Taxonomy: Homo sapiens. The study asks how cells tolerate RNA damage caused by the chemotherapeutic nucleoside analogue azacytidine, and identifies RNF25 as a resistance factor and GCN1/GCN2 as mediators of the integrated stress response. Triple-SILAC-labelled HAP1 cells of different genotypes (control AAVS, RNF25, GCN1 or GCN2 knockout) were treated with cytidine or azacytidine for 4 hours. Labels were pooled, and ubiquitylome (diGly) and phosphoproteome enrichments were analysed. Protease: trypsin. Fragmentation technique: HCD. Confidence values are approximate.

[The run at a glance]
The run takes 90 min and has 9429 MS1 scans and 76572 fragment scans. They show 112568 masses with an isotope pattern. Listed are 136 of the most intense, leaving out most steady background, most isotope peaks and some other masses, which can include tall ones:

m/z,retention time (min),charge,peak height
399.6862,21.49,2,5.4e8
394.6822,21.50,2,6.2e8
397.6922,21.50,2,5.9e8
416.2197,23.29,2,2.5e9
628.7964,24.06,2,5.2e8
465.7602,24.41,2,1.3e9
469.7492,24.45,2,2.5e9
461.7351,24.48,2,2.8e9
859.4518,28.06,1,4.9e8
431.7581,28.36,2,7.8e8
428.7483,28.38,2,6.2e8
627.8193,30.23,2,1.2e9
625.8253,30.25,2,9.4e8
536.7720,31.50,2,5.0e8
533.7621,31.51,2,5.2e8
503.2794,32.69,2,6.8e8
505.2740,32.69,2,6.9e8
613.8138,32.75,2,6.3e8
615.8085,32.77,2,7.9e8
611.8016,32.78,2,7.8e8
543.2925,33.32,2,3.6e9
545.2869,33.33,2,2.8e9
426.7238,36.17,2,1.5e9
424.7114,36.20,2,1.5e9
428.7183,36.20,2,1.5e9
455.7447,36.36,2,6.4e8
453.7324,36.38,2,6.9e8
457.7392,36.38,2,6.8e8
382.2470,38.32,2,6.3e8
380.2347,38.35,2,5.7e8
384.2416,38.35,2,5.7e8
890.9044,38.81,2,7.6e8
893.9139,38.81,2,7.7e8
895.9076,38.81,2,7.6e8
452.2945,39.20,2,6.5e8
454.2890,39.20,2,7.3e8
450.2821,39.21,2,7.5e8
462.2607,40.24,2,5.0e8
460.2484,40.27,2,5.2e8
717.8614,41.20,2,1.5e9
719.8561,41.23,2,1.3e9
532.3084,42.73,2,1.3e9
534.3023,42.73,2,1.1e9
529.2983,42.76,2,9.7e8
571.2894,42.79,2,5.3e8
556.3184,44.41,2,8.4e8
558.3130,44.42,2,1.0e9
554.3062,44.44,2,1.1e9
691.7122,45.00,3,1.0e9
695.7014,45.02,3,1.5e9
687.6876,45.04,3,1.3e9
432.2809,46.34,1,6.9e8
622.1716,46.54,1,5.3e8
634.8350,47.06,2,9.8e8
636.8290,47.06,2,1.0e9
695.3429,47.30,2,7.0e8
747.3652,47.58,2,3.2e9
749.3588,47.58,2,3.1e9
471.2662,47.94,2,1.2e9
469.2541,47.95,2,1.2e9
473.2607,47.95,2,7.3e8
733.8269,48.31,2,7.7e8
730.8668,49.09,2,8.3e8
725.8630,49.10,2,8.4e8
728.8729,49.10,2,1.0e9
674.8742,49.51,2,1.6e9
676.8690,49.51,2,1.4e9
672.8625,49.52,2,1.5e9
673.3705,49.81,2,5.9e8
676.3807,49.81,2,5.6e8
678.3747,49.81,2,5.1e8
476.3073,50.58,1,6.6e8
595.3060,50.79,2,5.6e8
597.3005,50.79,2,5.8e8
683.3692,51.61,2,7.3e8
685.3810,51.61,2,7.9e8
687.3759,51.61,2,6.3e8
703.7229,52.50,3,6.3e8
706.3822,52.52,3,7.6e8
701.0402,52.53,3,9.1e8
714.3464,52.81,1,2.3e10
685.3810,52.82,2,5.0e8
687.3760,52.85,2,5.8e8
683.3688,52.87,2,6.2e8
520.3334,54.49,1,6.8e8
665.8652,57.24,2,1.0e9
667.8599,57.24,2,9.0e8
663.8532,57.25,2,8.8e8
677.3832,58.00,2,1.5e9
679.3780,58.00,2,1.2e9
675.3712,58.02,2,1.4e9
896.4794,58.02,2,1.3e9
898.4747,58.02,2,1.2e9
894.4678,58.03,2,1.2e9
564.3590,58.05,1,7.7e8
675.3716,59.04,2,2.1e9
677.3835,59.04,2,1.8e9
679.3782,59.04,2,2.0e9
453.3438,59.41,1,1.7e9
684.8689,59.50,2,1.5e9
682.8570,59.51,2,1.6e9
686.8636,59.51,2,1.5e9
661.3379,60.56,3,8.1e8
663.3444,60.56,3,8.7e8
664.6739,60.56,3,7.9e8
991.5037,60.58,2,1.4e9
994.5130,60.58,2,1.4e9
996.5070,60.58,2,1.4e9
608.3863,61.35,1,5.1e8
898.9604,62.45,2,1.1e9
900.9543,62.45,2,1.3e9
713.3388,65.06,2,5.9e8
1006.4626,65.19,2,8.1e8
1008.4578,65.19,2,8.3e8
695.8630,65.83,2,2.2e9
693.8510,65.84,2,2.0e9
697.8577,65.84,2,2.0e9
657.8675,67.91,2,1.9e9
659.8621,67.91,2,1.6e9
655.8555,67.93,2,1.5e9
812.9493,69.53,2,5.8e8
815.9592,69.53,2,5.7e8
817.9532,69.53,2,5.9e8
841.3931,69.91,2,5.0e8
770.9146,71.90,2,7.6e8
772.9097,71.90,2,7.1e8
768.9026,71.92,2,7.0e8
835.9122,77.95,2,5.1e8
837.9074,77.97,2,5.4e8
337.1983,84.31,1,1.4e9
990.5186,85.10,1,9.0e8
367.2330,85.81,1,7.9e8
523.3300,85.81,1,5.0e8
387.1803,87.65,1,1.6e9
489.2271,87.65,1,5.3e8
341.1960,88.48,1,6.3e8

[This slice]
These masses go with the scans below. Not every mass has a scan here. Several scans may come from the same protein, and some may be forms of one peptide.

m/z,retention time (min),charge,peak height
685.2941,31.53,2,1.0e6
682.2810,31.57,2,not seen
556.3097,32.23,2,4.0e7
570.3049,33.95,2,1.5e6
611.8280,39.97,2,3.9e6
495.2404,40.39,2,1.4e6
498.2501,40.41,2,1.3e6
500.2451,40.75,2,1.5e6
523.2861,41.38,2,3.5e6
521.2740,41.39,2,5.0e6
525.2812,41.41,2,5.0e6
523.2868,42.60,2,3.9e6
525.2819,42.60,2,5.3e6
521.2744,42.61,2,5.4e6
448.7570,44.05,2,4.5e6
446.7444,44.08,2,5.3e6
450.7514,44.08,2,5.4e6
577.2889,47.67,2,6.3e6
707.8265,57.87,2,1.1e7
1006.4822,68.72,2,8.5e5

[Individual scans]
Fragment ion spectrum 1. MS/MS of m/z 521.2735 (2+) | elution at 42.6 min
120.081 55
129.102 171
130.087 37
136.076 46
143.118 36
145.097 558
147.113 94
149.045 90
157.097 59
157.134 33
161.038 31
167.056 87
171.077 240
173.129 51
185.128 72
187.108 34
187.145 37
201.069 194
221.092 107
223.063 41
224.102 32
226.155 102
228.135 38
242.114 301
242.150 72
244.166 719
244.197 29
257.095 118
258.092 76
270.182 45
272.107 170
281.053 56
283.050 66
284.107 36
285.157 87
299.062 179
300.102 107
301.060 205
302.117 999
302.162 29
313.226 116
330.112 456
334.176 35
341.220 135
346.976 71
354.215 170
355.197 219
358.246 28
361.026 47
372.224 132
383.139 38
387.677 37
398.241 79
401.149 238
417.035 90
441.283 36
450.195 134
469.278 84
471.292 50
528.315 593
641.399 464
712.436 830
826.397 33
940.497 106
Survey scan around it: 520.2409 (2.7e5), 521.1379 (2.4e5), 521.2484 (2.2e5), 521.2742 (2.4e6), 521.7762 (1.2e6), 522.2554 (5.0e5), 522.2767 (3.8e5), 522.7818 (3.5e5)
Putative peptide: TC[+125.0477]ALGVQPK (90%)
Fragment matches: 129.102 -> y1-18 | 130.087 -> y1-17 | 147.113 -> y1 | 157.097 -> int GV | 157.134 -> int AL-28 | 185.128 -> int AL | 226.155 -> y2-18 | 228.135 -> int VQ | 242.150 -> int ALG | 244.166 -> y2 | 270.182 -> int LGV | 272.107 -> int C[+125.0477]A-28 | 285.157 -> int GVQ | 300.102 -> int C[+125.0477]A | 302.117 -> a2 | 330.112 -> b2 | 341.220 -> int ALGV | 354.215 -> y3-18 | 355.197 -> y3-17 | 372.224 -> y3 | 383.139 -> b3-18 | 398.241 -> int LGVQ | 401.149 -> b3 | 471.292 -> y4 | 528.315 -> y5 | 641.399 -> y6 | 712.436 -> y7 | 940.497 -> y8

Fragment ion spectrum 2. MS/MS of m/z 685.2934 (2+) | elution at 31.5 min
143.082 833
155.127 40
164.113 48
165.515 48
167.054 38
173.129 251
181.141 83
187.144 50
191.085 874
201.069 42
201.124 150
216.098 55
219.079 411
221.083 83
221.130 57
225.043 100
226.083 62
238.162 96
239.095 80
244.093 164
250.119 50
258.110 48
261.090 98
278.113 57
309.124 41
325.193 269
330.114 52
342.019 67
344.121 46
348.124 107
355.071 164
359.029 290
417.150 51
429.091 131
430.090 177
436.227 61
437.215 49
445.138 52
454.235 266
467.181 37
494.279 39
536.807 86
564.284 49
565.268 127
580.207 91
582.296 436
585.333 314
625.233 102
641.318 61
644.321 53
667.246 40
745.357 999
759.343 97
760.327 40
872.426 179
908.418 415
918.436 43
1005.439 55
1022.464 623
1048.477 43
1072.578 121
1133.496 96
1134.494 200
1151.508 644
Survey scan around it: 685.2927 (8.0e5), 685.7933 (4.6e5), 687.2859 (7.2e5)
Putative peptide: SMENYYQESGR[+6.0201] (99%)
Fragment matches: 164.113 -> y1-17 | 181.141 -> y1 | 191.085 -> a2 | 201.069 -> b2-18 | 216.098 -> int EN-28 | 219.079 -> b2 | 221.130 -> y2-17 | 226.083 -> int EN-18 | 238.162 -> y2 | 244.093 -> int EN | 250.119 -> int NY-28 | 258.110 -> int QE | 261.090 -> int ME | 278.113 -> int NY | 325.193 -> y3 | 330.114 -> b3-18 | 348.124 -> b3 | 436.227 -> y4-18 | 437.215 -> y4-17 | 445.138 -> b4-17 | 454.235 -> y4 | 564.284 -> y5-18 | 565.268 -> y5-17 | 582.296 -> y5 | 625.233 -> b5 | 745.357 -> y6 | 908.418 -> y7 | 1005.439 -> y8-17 | 1022.464 -> y8 | 1133.496 -> y9-18 | 1134.494 -> y9-17 | 1151.508 -> y9

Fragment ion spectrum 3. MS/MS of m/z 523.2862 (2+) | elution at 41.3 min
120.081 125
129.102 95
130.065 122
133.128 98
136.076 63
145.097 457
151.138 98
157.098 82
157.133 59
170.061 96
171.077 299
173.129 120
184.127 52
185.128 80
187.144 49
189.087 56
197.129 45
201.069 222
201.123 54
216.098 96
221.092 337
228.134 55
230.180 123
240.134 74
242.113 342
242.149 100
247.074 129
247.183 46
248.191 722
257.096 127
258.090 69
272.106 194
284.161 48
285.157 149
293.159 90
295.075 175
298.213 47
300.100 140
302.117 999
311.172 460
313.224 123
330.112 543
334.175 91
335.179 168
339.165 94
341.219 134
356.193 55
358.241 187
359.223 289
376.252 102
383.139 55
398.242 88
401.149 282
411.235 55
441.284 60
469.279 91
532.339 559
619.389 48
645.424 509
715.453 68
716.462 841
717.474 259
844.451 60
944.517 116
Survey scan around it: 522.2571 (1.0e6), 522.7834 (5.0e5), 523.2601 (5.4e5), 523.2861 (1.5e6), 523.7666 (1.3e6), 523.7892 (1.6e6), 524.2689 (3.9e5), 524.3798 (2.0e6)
Against scan 1, this peptide measures about 4.03 Da heavier. The peaks in common include that scan's b2 and b3. Moved by the same mass: that scan's y1 to 151.138, y2 to 248.191, y3 to 376.252, y5 to 532.339, y6 to 645.424.
Putative peptide: TC[+125.0477]ALGVQPK[+4.0251] (90%)
Fragment matches: 129.102 -> int GV-28 | 133.128 -> y1-18 | 151.138 -> y1 | 157.098 -> int GV | 157.133 -> int AL-28 | 185.128 -> int AL | 228.134 -> int VQ | 230.180 -> y2-18 | 242.149 -> int ALG | 248.191 -> y2 | 272.106 -> int C[+125.0477]A-28 | 285.157 -> int GVQ | 300.100 -> int C[+125.0477]A | 302.117 -> a2 | 330.112 -> b2 | 341.219 -> int ALGV | 358.241 -> y3-18 | 359.223 -> y3-17 | 376.252 -> y3 | 383.139 -> b3-18 | 398.242 -> int LGVQ | 401.149 -> b3 | 532.339 -> y5 | 645.424 -> y6 | 716.462 -> y7 | 944.517 -> y8

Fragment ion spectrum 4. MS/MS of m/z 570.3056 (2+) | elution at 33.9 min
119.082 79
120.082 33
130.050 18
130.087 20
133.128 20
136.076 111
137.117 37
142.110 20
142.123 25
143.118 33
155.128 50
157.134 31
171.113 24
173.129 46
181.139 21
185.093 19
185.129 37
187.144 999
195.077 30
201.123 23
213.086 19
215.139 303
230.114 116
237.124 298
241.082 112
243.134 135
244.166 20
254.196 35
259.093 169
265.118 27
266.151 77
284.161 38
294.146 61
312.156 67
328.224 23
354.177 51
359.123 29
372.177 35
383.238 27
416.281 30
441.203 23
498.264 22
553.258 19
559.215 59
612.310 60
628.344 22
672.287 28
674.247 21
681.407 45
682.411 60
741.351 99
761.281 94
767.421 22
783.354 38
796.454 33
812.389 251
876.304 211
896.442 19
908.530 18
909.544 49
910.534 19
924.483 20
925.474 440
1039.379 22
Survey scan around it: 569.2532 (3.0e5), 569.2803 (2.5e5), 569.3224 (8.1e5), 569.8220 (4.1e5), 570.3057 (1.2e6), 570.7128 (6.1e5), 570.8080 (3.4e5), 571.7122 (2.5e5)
Putative peptide: TILAENDEVK[+8.0142] (99%)
Fragment matches: 137.117 -> y1-18 | 155.128 -> y1 | 157.134 -> int LA-28 | 185.129 -> int LA | 187.144 -> a2 | 215.139 -> b2 | 254.196 -> y2 | 328.224 -> b3 | 359.123 -> int END | 383.238 -> y3 | 498.264 -> y4 | 612.310 -> y5 | 741.351 -> y6 | 812.389 -> y7 | 925.474 -> y8

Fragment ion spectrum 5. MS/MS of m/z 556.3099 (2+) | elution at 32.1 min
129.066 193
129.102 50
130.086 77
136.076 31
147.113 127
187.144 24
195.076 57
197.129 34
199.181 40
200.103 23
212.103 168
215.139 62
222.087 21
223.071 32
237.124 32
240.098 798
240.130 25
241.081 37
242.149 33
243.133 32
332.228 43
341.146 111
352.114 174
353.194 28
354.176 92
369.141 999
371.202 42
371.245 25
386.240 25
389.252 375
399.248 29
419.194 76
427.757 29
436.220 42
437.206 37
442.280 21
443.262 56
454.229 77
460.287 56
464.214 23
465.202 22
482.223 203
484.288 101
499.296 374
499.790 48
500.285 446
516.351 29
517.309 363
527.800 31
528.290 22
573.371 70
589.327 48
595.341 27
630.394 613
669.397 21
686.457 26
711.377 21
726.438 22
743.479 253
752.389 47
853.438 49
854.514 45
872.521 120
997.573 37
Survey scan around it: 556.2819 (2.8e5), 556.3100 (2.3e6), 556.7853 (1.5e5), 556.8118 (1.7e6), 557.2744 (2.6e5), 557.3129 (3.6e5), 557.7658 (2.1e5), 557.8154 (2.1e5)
Putative peptide: [-17.0265]-QQELIQK[+114.0429]K (99%)
Fragment matches: 129.102 -> y1-18 | 130.086 -> y1-17 | 147.113 -> y1 | 212.103 -> a2 | 215.139 -> int EL-28 | 222.087 -> b2-18 | 223.071 -> b2-17 | 240.098 -> b2 | 242.149 -> int IQ | 243.133 -> int EL | 341.146 -> a3 | 352.114 -> b3-17 | 369.141 -> b3 | 371.202 -> int QK[+114.0429] | 389.252 -> y2 | 427.757 -> y6-18^2+ | 454.229 -> a4 | 464.214 -> b4-18 | 465.202 -> b4-17 | 482.223 -> b4 | 484.288 -> int IQK[+114.0429] | 499.296 -> y3-18 | 500.285 -> y3-17 | 517.309 -> y3 | 630.394 -> y4 | 743.479 -> y5 | 854.514 -> y6-18 | 872.521 -> y6

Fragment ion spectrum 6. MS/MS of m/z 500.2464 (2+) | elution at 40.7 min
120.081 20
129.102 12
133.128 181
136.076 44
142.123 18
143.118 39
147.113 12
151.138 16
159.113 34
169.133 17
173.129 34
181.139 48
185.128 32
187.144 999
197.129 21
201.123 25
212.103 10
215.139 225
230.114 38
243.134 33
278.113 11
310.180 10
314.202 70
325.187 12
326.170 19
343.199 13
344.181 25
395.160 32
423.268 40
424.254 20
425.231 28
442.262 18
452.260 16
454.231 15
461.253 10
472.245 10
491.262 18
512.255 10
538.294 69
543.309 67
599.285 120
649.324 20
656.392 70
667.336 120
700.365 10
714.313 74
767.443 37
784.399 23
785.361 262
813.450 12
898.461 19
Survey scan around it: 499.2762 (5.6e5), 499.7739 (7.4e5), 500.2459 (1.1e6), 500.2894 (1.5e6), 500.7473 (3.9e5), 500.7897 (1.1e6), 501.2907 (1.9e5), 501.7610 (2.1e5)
Putative peptide: TLADSVC[+125.0477]R[+10.0083] (65%)
Fragment matches: 185.128 -> y1 | 187.144 -> a2 | 197.129 -> b2-18 | 215.139 -> b2 | 512.255 -> y3 | 599.285 -> y4 | 714.313 -> y5 | 785.361 -> y6

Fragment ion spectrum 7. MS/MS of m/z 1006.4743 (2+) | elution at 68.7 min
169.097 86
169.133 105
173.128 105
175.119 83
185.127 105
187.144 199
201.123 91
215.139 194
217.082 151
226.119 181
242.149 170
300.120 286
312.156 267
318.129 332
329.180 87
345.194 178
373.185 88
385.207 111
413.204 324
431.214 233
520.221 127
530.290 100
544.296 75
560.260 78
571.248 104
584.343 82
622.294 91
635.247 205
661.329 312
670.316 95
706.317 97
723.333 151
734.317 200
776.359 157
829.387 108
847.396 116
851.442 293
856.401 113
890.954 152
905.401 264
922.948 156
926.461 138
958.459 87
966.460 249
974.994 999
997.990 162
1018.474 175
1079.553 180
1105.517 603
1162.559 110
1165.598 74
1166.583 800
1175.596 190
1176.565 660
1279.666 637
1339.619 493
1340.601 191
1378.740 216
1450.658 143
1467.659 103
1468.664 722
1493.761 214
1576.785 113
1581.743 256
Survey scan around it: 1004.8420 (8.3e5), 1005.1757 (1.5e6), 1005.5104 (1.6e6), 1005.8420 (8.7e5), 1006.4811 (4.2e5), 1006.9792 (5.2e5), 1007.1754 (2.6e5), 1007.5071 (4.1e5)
Putative peptide: TDTLIEYASLEDFQNSR[+10.0083] (99%)
Fragment matches: 185.127 -> y1 | 217.082 -> b2 | 300.120 -> b3-18 | 318.129 -> b3 | 413.204 -> b4-18 | 431.214 -> b4 | 544.296 -> b5 | 661.329 -> y5 | 670.316 -> y11^2+ | 776.359 -> y6 | 905.401 -> y7 | 1018.474 -> y8 | 1105.517 -> y9 | 1176.565 -> y10 | 1339.619 -> y11 | 1450.658 -> y12-18 | 1468.664 -> y12 | 1581.743 -> y13

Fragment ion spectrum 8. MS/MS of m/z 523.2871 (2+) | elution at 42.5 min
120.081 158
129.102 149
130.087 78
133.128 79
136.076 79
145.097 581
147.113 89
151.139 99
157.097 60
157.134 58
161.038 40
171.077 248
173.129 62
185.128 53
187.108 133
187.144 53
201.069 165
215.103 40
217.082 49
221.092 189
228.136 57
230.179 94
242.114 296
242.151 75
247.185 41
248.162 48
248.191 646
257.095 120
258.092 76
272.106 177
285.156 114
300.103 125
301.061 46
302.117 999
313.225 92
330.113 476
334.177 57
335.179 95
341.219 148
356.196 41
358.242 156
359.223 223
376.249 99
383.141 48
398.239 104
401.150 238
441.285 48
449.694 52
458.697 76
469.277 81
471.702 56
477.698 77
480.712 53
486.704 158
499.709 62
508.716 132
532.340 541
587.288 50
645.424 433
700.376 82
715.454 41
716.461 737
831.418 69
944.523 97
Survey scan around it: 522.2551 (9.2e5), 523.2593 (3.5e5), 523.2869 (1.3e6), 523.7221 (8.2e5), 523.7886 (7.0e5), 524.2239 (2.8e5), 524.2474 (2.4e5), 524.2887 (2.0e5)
Same precursor as scan 3. Recurring here: scan 3's b3, y1, y2, y3, y5, y6, y7 and y8.
Putative peptide: TC[+125.0477]ALGVQPK[+4.0251] (90%)
Fragment matches: 129.102 -> int GV-28 | 133.128 -> y1-18 | 151.139 -> y1 | 157.097 -> int GV | 157.134 -> int AL-28 | 185.128 -> int AL | 228.136 -> int VQ | 230.179 -> y2-18 | 242.151 -> int ALG | 248.191 -> y2 | 272.106 -> int C[+125.0477]A-28 | 285.156 -> int GVQ | 300.103 -> int C[+125.0477]A | 302.117 -> a2 | 330.113 -> b2 | 341.219 -> int ALGV | 358.242 -> y3-18 | 359.223 -> y3-17 | 376.249 -> y3 | 383.141 -> b3-18 | 398.239 -> int LGVQ | 401.150 -> b3 | 532.340 -> y5 | 645.424 -> y6 | 716.461 -> y7 | 944.523 -> y8

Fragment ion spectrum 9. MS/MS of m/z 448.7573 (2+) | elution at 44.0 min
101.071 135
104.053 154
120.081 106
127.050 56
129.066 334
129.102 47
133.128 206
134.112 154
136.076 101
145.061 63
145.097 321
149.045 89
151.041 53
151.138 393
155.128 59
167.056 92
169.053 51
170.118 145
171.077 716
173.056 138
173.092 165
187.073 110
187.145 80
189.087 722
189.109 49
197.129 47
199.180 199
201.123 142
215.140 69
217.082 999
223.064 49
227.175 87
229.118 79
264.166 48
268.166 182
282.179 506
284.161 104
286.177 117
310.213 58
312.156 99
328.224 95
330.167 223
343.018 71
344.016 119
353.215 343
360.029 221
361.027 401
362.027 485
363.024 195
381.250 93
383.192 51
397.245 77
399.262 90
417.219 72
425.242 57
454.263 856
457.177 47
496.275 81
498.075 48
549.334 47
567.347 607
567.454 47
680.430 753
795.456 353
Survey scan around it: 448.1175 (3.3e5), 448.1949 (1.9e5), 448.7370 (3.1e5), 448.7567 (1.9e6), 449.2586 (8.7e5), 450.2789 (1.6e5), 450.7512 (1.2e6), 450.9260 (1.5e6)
Putative peptide: TDLITAMK[+4.0251] (99%)
Fragment matches: 104.053 -> M immonium | 133.128 -> y1-18 | 134.112 -> y1-17 | 145.097 -> int TA-28 | 151.138 -> y1 | 173.092 -> int TA | 187.145 -> int IT-28 | 189.087 -> a2 | 197.129 -> int IT-18 | 199.180 -> int LI-28 | 201.123 -> int DL-28 | 215.140 -> int IT | 217.082 -> b2 | 227.175 -> int LI | 229.118 -> int DL | 264.166 -> y2-18 | 268.166 -> int ITA-18 | 282.179 -> y2 | 286.177 -> int ITA | 310.213 -> int LIT-18 | 312.156 -> b3-18 | 328.224 -> int LIT | 330.167 -> b3 | 353.215 -> y3 | 399.262 -> int LITA | 417.219 -> int ITAM | 425.242 -> b4-18 | 454.263 -> y4 | 549.334 -> y5-18 | 567.347 -> y5 | 680.430 -> y6 | 795.456 -> y7

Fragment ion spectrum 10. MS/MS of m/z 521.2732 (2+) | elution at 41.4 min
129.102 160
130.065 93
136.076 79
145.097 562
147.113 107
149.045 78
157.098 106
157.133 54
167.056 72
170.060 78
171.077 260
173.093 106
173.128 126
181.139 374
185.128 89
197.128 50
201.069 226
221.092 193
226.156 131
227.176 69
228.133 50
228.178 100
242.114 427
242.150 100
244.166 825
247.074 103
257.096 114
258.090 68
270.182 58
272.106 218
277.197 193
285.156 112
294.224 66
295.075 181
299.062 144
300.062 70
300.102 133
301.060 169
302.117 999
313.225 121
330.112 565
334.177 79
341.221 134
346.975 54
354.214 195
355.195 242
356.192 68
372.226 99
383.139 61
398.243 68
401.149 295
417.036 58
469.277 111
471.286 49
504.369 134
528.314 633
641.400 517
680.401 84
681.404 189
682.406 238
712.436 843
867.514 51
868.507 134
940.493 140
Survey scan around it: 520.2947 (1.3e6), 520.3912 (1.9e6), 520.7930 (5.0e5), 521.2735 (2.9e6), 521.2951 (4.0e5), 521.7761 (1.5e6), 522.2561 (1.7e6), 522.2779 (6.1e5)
The same precursor as scan 1. Recurring here: that scan's b3, y1, y2, y3, y5, y6, y7 and y8.
Putative peptide: TC[+125.0477]ALGVQPK (90%)
Fragment matches: 129.102 -> y1-18 | 147.113 -> y1 | 157.098 -> int GV | 157.133 -> int AL-28 | 185.128 -> int AL | 226.156 -> y2-18 | 228.133 -> int VQ | 242.150 -> int ALG | 244.166 -> y2 | 270.182 -> int LGV | 272.106 -> int C[+125.0477]A-28 | 285.156 -> int GVQ | 300.102 -> int C[+125.0477]A | 302.117 -> a2 | 330.112 -> b2 | 341.221 -> int ALGV | 354.214 -> y3-18 | 355.195 -> y3-17 | 372.226 -> y3 | 383.139 -> b3-18 | 398.243 -> int LGVQ | 401.149 -> b3 | 528.314 -> y5 | 641.400 -> y6 | 712.436 -> y7 | 940.493 -> y8

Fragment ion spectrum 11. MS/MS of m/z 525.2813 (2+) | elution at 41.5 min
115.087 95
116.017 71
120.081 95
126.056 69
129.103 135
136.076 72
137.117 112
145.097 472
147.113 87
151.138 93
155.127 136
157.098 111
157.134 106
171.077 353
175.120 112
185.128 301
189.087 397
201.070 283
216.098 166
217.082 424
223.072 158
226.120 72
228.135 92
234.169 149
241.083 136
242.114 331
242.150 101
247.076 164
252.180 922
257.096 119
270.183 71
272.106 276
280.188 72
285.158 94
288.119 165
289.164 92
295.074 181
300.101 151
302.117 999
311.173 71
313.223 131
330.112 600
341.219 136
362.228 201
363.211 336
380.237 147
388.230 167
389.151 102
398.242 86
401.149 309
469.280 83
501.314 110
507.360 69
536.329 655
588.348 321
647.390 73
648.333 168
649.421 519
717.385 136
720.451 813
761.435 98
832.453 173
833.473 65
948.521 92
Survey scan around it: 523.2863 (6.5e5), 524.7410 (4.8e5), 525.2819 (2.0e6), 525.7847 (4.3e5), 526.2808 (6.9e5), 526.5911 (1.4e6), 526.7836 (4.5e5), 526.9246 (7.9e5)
Compared with scan 1, this peptide measures about 8.02 Da heavier. Shared peaks include that scan's b2 and b3. Shifted by that mass: that scan's y1 to 155.127, y2 to 252.180, y3 to 380.237, y5 to 536.329, y7 to 720.451.
Putative peptide: TC[+125.0477]ALGVQPK[+8.0142] (90%)
Fragment matches: 129.103 -> int GV-28 | 137.117 -> y1-18 | 155.127 -> y1 | 157.098 -> int GV | 157.134 -> int AL-28 | 185.128 -> int AL | 226.120 -> int QP | 228.135 -> int VQ | 234.169 -> y2-18 | 242.150 -> int ALG | 252.180 -> y2 | 270.183 -> int LGV | 272.106 -> int C[+125.0477]A-28 | 285.158 -> int GVQ | 300.101 -> int C[+125.0477]A | 302.117 -> a2 | 330.112 -> b2 | 341.219 -> int ALGV | 362.228 -> y3-18 | 363.211 -> y3-17 | 380.237 -> y3 | 398.242 -> int LGVQ | 401.149 -> b3 | 536.329 -> y5 | 720.451 -> y7

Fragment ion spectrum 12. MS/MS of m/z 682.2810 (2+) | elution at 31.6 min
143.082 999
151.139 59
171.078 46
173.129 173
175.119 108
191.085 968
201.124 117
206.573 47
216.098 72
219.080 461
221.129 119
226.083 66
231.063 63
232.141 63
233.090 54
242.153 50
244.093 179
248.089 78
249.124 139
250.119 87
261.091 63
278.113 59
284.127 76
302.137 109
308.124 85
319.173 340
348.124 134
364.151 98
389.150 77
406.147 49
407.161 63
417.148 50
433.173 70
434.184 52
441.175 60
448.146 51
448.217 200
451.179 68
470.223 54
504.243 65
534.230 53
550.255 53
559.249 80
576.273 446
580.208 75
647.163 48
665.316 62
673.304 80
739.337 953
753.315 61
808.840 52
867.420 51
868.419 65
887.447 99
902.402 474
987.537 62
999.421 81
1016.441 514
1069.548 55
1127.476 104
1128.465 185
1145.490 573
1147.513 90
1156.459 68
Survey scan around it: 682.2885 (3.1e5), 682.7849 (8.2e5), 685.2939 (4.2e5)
Relative to scan 2, the neutral mass is about 6.02 Da lighter. Recurring here: that scan's b2 and b3. Moved by the same mass: that scan's y1 to 175.119, y2 to 232.141, y3 to 319.173, y4 to 448.217, y5 to 576.273.
Putative peptide: SMENYYQESGR (99%)
Fragment matches: 175.119 -> y1 | 191.085 -> a2 | 216.098 -> int EN-28 | 219.080 -> b2 | 226.083 -> int EN-18 | 232.141 -> y2 | 244.093 -> int EN | 250.119 -> int NY-28 | 261.091 -> int ME | 278.113 -> int NY | 319.173 -> y3 | 348.124 -> b3 | 441.175 -> int NYY | 448.217 -> y4 | 559.249 -> y5-17 | 576.273 -> y5 | 739.337 -> y6 | 902.402 -> y7 | 999.421 -> y8-17 | 1016.441 -> y8 | 1127.476 -> y9-18 | 1128.465 -> y9-17 | 1145.490 -> y9

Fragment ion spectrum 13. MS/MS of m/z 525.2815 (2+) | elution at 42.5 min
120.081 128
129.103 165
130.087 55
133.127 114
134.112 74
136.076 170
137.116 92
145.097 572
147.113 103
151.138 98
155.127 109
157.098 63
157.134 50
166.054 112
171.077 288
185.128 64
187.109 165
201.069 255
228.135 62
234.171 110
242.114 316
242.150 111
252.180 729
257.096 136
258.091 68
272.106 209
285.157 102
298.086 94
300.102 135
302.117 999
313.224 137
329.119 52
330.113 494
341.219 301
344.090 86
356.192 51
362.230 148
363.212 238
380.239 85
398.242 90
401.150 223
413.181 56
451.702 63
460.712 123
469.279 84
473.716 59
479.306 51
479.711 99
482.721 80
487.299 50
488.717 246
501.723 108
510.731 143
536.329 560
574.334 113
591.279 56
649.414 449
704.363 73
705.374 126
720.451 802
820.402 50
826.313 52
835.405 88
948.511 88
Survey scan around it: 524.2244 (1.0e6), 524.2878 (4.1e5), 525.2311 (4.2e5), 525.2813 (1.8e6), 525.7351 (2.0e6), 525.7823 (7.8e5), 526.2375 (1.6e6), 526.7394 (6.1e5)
Same precursor as scan 11. Recurring here: scan 11's b2, b3, y1, y2, y3, y5 and y7.
Putative peptide: TC[+125.0477]ALGVQPK[+8.0142] (90%)
Fragment matches: 129.103 -> int GV-28 | 137.116 -> y1-18 | 155.127 -> y1 | 157.098 -> int GV | 157.134 -> int AL-28 | 185.128 -> int AL | 228.135 -> int VQ | 234.171 -> y2-18 | 242.150 -> int ALG | 252.180 -> y2 | 272.106 -> int C[+125.0477]A-28 | 285.157 -> int GVQ | 300.102 -> int C[+125.0477]A | 302.117 -> a2 | 330.113 -> b2 | 341.219 -> int ALGV | 362.230 -> y3-18 | 363.212 -> y3-17 | 380.239 -> y3 | 398.242 -> int LGVQ | 401.150 -> b3 | 479.306 -> y4 | 536.329 -> y5 | 649.414 -> y6 | 720.451 -> y7 | 948.511 -> y8

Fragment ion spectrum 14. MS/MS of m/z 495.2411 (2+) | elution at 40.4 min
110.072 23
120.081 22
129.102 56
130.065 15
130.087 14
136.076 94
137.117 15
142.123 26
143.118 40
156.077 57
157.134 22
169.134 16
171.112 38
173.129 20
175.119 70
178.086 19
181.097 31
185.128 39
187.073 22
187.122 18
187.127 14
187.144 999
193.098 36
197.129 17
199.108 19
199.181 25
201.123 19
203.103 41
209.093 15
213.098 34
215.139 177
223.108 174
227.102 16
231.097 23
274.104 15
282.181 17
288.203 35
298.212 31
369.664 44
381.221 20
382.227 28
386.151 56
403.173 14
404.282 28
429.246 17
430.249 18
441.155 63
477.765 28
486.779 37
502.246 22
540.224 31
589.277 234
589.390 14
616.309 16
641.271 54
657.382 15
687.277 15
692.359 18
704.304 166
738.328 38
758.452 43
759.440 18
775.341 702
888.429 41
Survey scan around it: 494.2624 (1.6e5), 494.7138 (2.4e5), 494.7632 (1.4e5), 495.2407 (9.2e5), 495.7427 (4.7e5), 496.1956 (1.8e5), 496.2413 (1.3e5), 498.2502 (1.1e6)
Putative peptide: TLADSVC[+125.0477]R (90%)
Fragment matches: 157.134 -> int LA-28 | 175.119 -> y1 | 185.128 -> int LA | 187.073 -> int AD | 187.144 -> a2 | 197.129 -> b2-18 | 215.139 -> b2 | 274.104 -> int ADS | 386.151 -> y2-17 | 403.173 -> y2 | 502.246 -> y3 | 589.277 -> y4 | 687.277 -> y5-17 | 704.304 -> y5 | 775.341 -> y6 | 888.429 -> y7

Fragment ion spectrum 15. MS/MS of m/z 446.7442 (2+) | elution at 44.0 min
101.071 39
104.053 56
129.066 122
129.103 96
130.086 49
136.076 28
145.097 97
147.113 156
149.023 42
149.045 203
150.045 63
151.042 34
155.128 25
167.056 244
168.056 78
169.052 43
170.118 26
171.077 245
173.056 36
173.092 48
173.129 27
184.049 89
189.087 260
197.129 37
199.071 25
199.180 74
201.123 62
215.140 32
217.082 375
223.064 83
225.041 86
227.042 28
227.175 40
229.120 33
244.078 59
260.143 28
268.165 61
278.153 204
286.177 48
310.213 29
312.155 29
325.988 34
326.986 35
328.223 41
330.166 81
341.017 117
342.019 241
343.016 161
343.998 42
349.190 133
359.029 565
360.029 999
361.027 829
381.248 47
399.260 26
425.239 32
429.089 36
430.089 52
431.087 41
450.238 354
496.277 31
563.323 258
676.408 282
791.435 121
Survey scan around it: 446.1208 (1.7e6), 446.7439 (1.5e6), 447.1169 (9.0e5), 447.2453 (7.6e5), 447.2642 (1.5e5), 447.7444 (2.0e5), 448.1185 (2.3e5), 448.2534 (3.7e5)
Relative to scan 9, the neutral mass is about 4.03 Da lighter. Recurring here: scan 9's b2 and b3. Shifted by that mass: that scan's y1 to 147.113, y2 to 278.153, y3 to 349.190, y4 to 450.238, y5 to 563.323.
Putative peptide: TDLITAMK (99%)
Fragment matches: 104.053 -> M immonium | 129.103 -> y1-18 | 130.086 -> y1-17 | 147.113 -> y1 | 189.087 -> a2 | 199.071 -> b2-18 | 217.082 -> b2 | 260.143 -> y2-18 | 268.165 -> int ITA-18 | 278.153 -> y2 | 286.177 -> int ITA | 310.213 -> int LIT-18 | 312.155 -> b3-18 | 328.223 -> int LIT | 330.166 -> b3 | 349.190 -> y3 | 399.260 -> int LITA | 425.239 -> b4-18 | 450.238 -> y4 | 563.323 -> y5 | 676.408 -> y6 | 791.435 -> y7

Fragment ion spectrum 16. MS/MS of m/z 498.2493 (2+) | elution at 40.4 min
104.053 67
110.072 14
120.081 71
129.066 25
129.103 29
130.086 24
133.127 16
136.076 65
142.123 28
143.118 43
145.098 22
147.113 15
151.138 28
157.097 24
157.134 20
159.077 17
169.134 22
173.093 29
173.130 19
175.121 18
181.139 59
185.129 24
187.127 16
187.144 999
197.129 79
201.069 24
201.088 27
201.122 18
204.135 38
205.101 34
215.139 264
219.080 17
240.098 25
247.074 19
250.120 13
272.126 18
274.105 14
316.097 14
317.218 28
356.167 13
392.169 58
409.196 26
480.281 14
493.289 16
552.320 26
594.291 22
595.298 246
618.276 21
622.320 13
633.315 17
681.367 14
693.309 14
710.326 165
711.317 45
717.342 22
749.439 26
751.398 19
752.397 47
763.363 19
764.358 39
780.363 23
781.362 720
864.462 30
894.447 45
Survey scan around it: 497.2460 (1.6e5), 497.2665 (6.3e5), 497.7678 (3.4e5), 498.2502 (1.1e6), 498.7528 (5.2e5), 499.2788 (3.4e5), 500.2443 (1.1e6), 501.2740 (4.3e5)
Compared with scan 14, the neutral mass is about 6.02 Da heavier. The peaks in common include that scan's b2. Moved by the same mass: scan 14's y1 to 181.139, y2 to 409.196, y4 to 595.298, y5 to 710.326, y6 to 781.362.
Putative peptide: TLADSVC[+125.0477]R[+6.0201] (90%)
Fragment matches: 157.134 -> int LA-28 | 181.139 -> y1 | 185.129 -> int LA | 187.144 -> a2 | 197.129 -> b2-18 | 215.139 -> b2 | 274.105 -> int ADS | 392.169 -> y2-17 | 409.196 -> y2 | 595.298 -> y4 | 710.326 -> y5 | 781.362 -> y6 | 894.447 -> y7

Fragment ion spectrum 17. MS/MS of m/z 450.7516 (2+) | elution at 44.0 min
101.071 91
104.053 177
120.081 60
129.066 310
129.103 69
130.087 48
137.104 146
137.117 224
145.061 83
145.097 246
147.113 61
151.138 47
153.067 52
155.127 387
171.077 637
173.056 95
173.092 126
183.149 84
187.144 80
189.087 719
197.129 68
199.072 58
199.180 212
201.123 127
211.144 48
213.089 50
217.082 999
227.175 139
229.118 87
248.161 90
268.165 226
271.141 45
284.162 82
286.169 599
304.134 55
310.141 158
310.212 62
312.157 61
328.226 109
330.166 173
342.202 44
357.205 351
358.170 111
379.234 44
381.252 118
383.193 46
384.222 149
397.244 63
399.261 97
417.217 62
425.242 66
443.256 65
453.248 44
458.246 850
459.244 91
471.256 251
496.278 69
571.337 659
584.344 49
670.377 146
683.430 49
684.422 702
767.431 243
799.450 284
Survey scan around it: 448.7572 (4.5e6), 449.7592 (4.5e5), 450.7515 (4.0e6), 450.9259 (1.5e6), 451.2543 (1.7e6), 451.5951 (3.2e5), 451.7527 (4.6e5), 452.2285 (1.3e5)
Compared with scan 15, the neutral mass is about 8.01 Da heavier. Recurring here: scan 15's b2 and b3. Shifted by that mass: that scan's y1 to 155.127, y2 to 286.169, y3 to 357.205, y5 to 571.337, y6 to 684.422.
Putative peptide: TDLITAMK[+8.0142] (99%)
Fragment matches: 104.053 -> M immonium | 137.117 -> y1-18 | 145.097 -> int TA-28 | 155.127 -> y1 | 173.092 -> int TA | 189.087 -> a2 | 199.072 -> b2-18 | 199.180 -> int LI-28 | 201.123 -> int DL-28 | 217.082 -> b2 | 227.175 -> int LI | 229.118 -> int DL | 286.169 -> y2 | 304.134 -> int TAM | 310.212 -> int LIT-18 | 312.157 -> b3-18 | 328.226 -> int LIT | 330.166 -> b3 | 342.202 -> int DLI | 357.205 -> y3 | 399.261 -> int LITA | 417.217 -> int ITAM | 425.242 -> b4-18 | 571.337 -> y5 | 684.422 -> y6 | 799.450 -> y7

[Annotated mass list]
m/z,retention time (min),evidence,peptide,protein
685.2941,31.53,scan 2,SMENYYQESGR[+6.0201],RECQL
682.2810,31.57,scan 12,SMENYYQESGR,RECQL
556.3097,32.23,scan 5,[-17.0265]-QQELIQK[+114.0429]K,RECQL
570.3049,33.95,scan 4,TILAENDEVK[+8.0142],JADE1
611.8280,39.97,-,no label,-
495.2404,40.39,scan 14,TLADSVC[+125.0477]R,JADE1
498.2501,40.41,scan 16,TLADSVC[+125.0477]R[+6.0201],JADE1
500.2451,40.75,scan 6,TLADSVC[+125.0477]R[+10.0083] (uncertain),"JADE1, if the peptide is right"
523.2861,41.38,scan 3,TC[+125.0477]ALGVQPK[+4.0251],JADE1 (or a close relative)
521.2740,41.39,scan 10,TC[+125.0477]ALGVQPK,JADE1 (or a close relative)
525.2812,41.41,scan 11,TC[+125.0477]ALGVQPK[+8.0142],JADE1 (or a close relative)
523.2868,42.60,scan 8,TC[+125.0477]ALGVQPK[+4.0251],JADE1 (or a close relative)
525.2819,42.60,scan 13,TC[+125.0477]ALGVQPK[+8.0142],JADE1 (or a close relative)
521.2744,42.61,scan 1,TC[+125.0477]ALGVQPK,JADE1 (or a close relative)
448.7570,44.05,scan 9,TDLITAMK[+4.0251],JADE1 (or a close relative)
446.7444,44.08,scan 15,TDLITAMK,JADE1 (or a close relative)
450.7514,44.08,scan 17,TDLITAMK[+8.0142],JADE1 (or a close relative)
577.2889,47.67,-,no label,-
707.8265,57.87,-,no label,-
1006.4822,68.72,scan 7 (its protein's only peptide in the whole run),TDTLIEYASLEDFQNSR[+10.0083],ADGRL2 (rests on one peptide)

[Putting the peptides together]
- Scans 1, 3, 4, 8, 9, 10, 11, 13, 14, 15, 16 and 17: 4 peptides of Protein Jade-1 (JADE1, Q6IE81). These scans cover residues 50-57, 133-140, 249-257 and 351-360 of its 842 residues. 2 of the peptides could also come from a close relative. Scan 6 may belong here too.
- Scans 2, 5 and 12: 2 peptides of ATP-dependent DNA helicase Q1 (RECQL, P46063). These scans cover residues 32-39 and 394-404 of its 649 residues.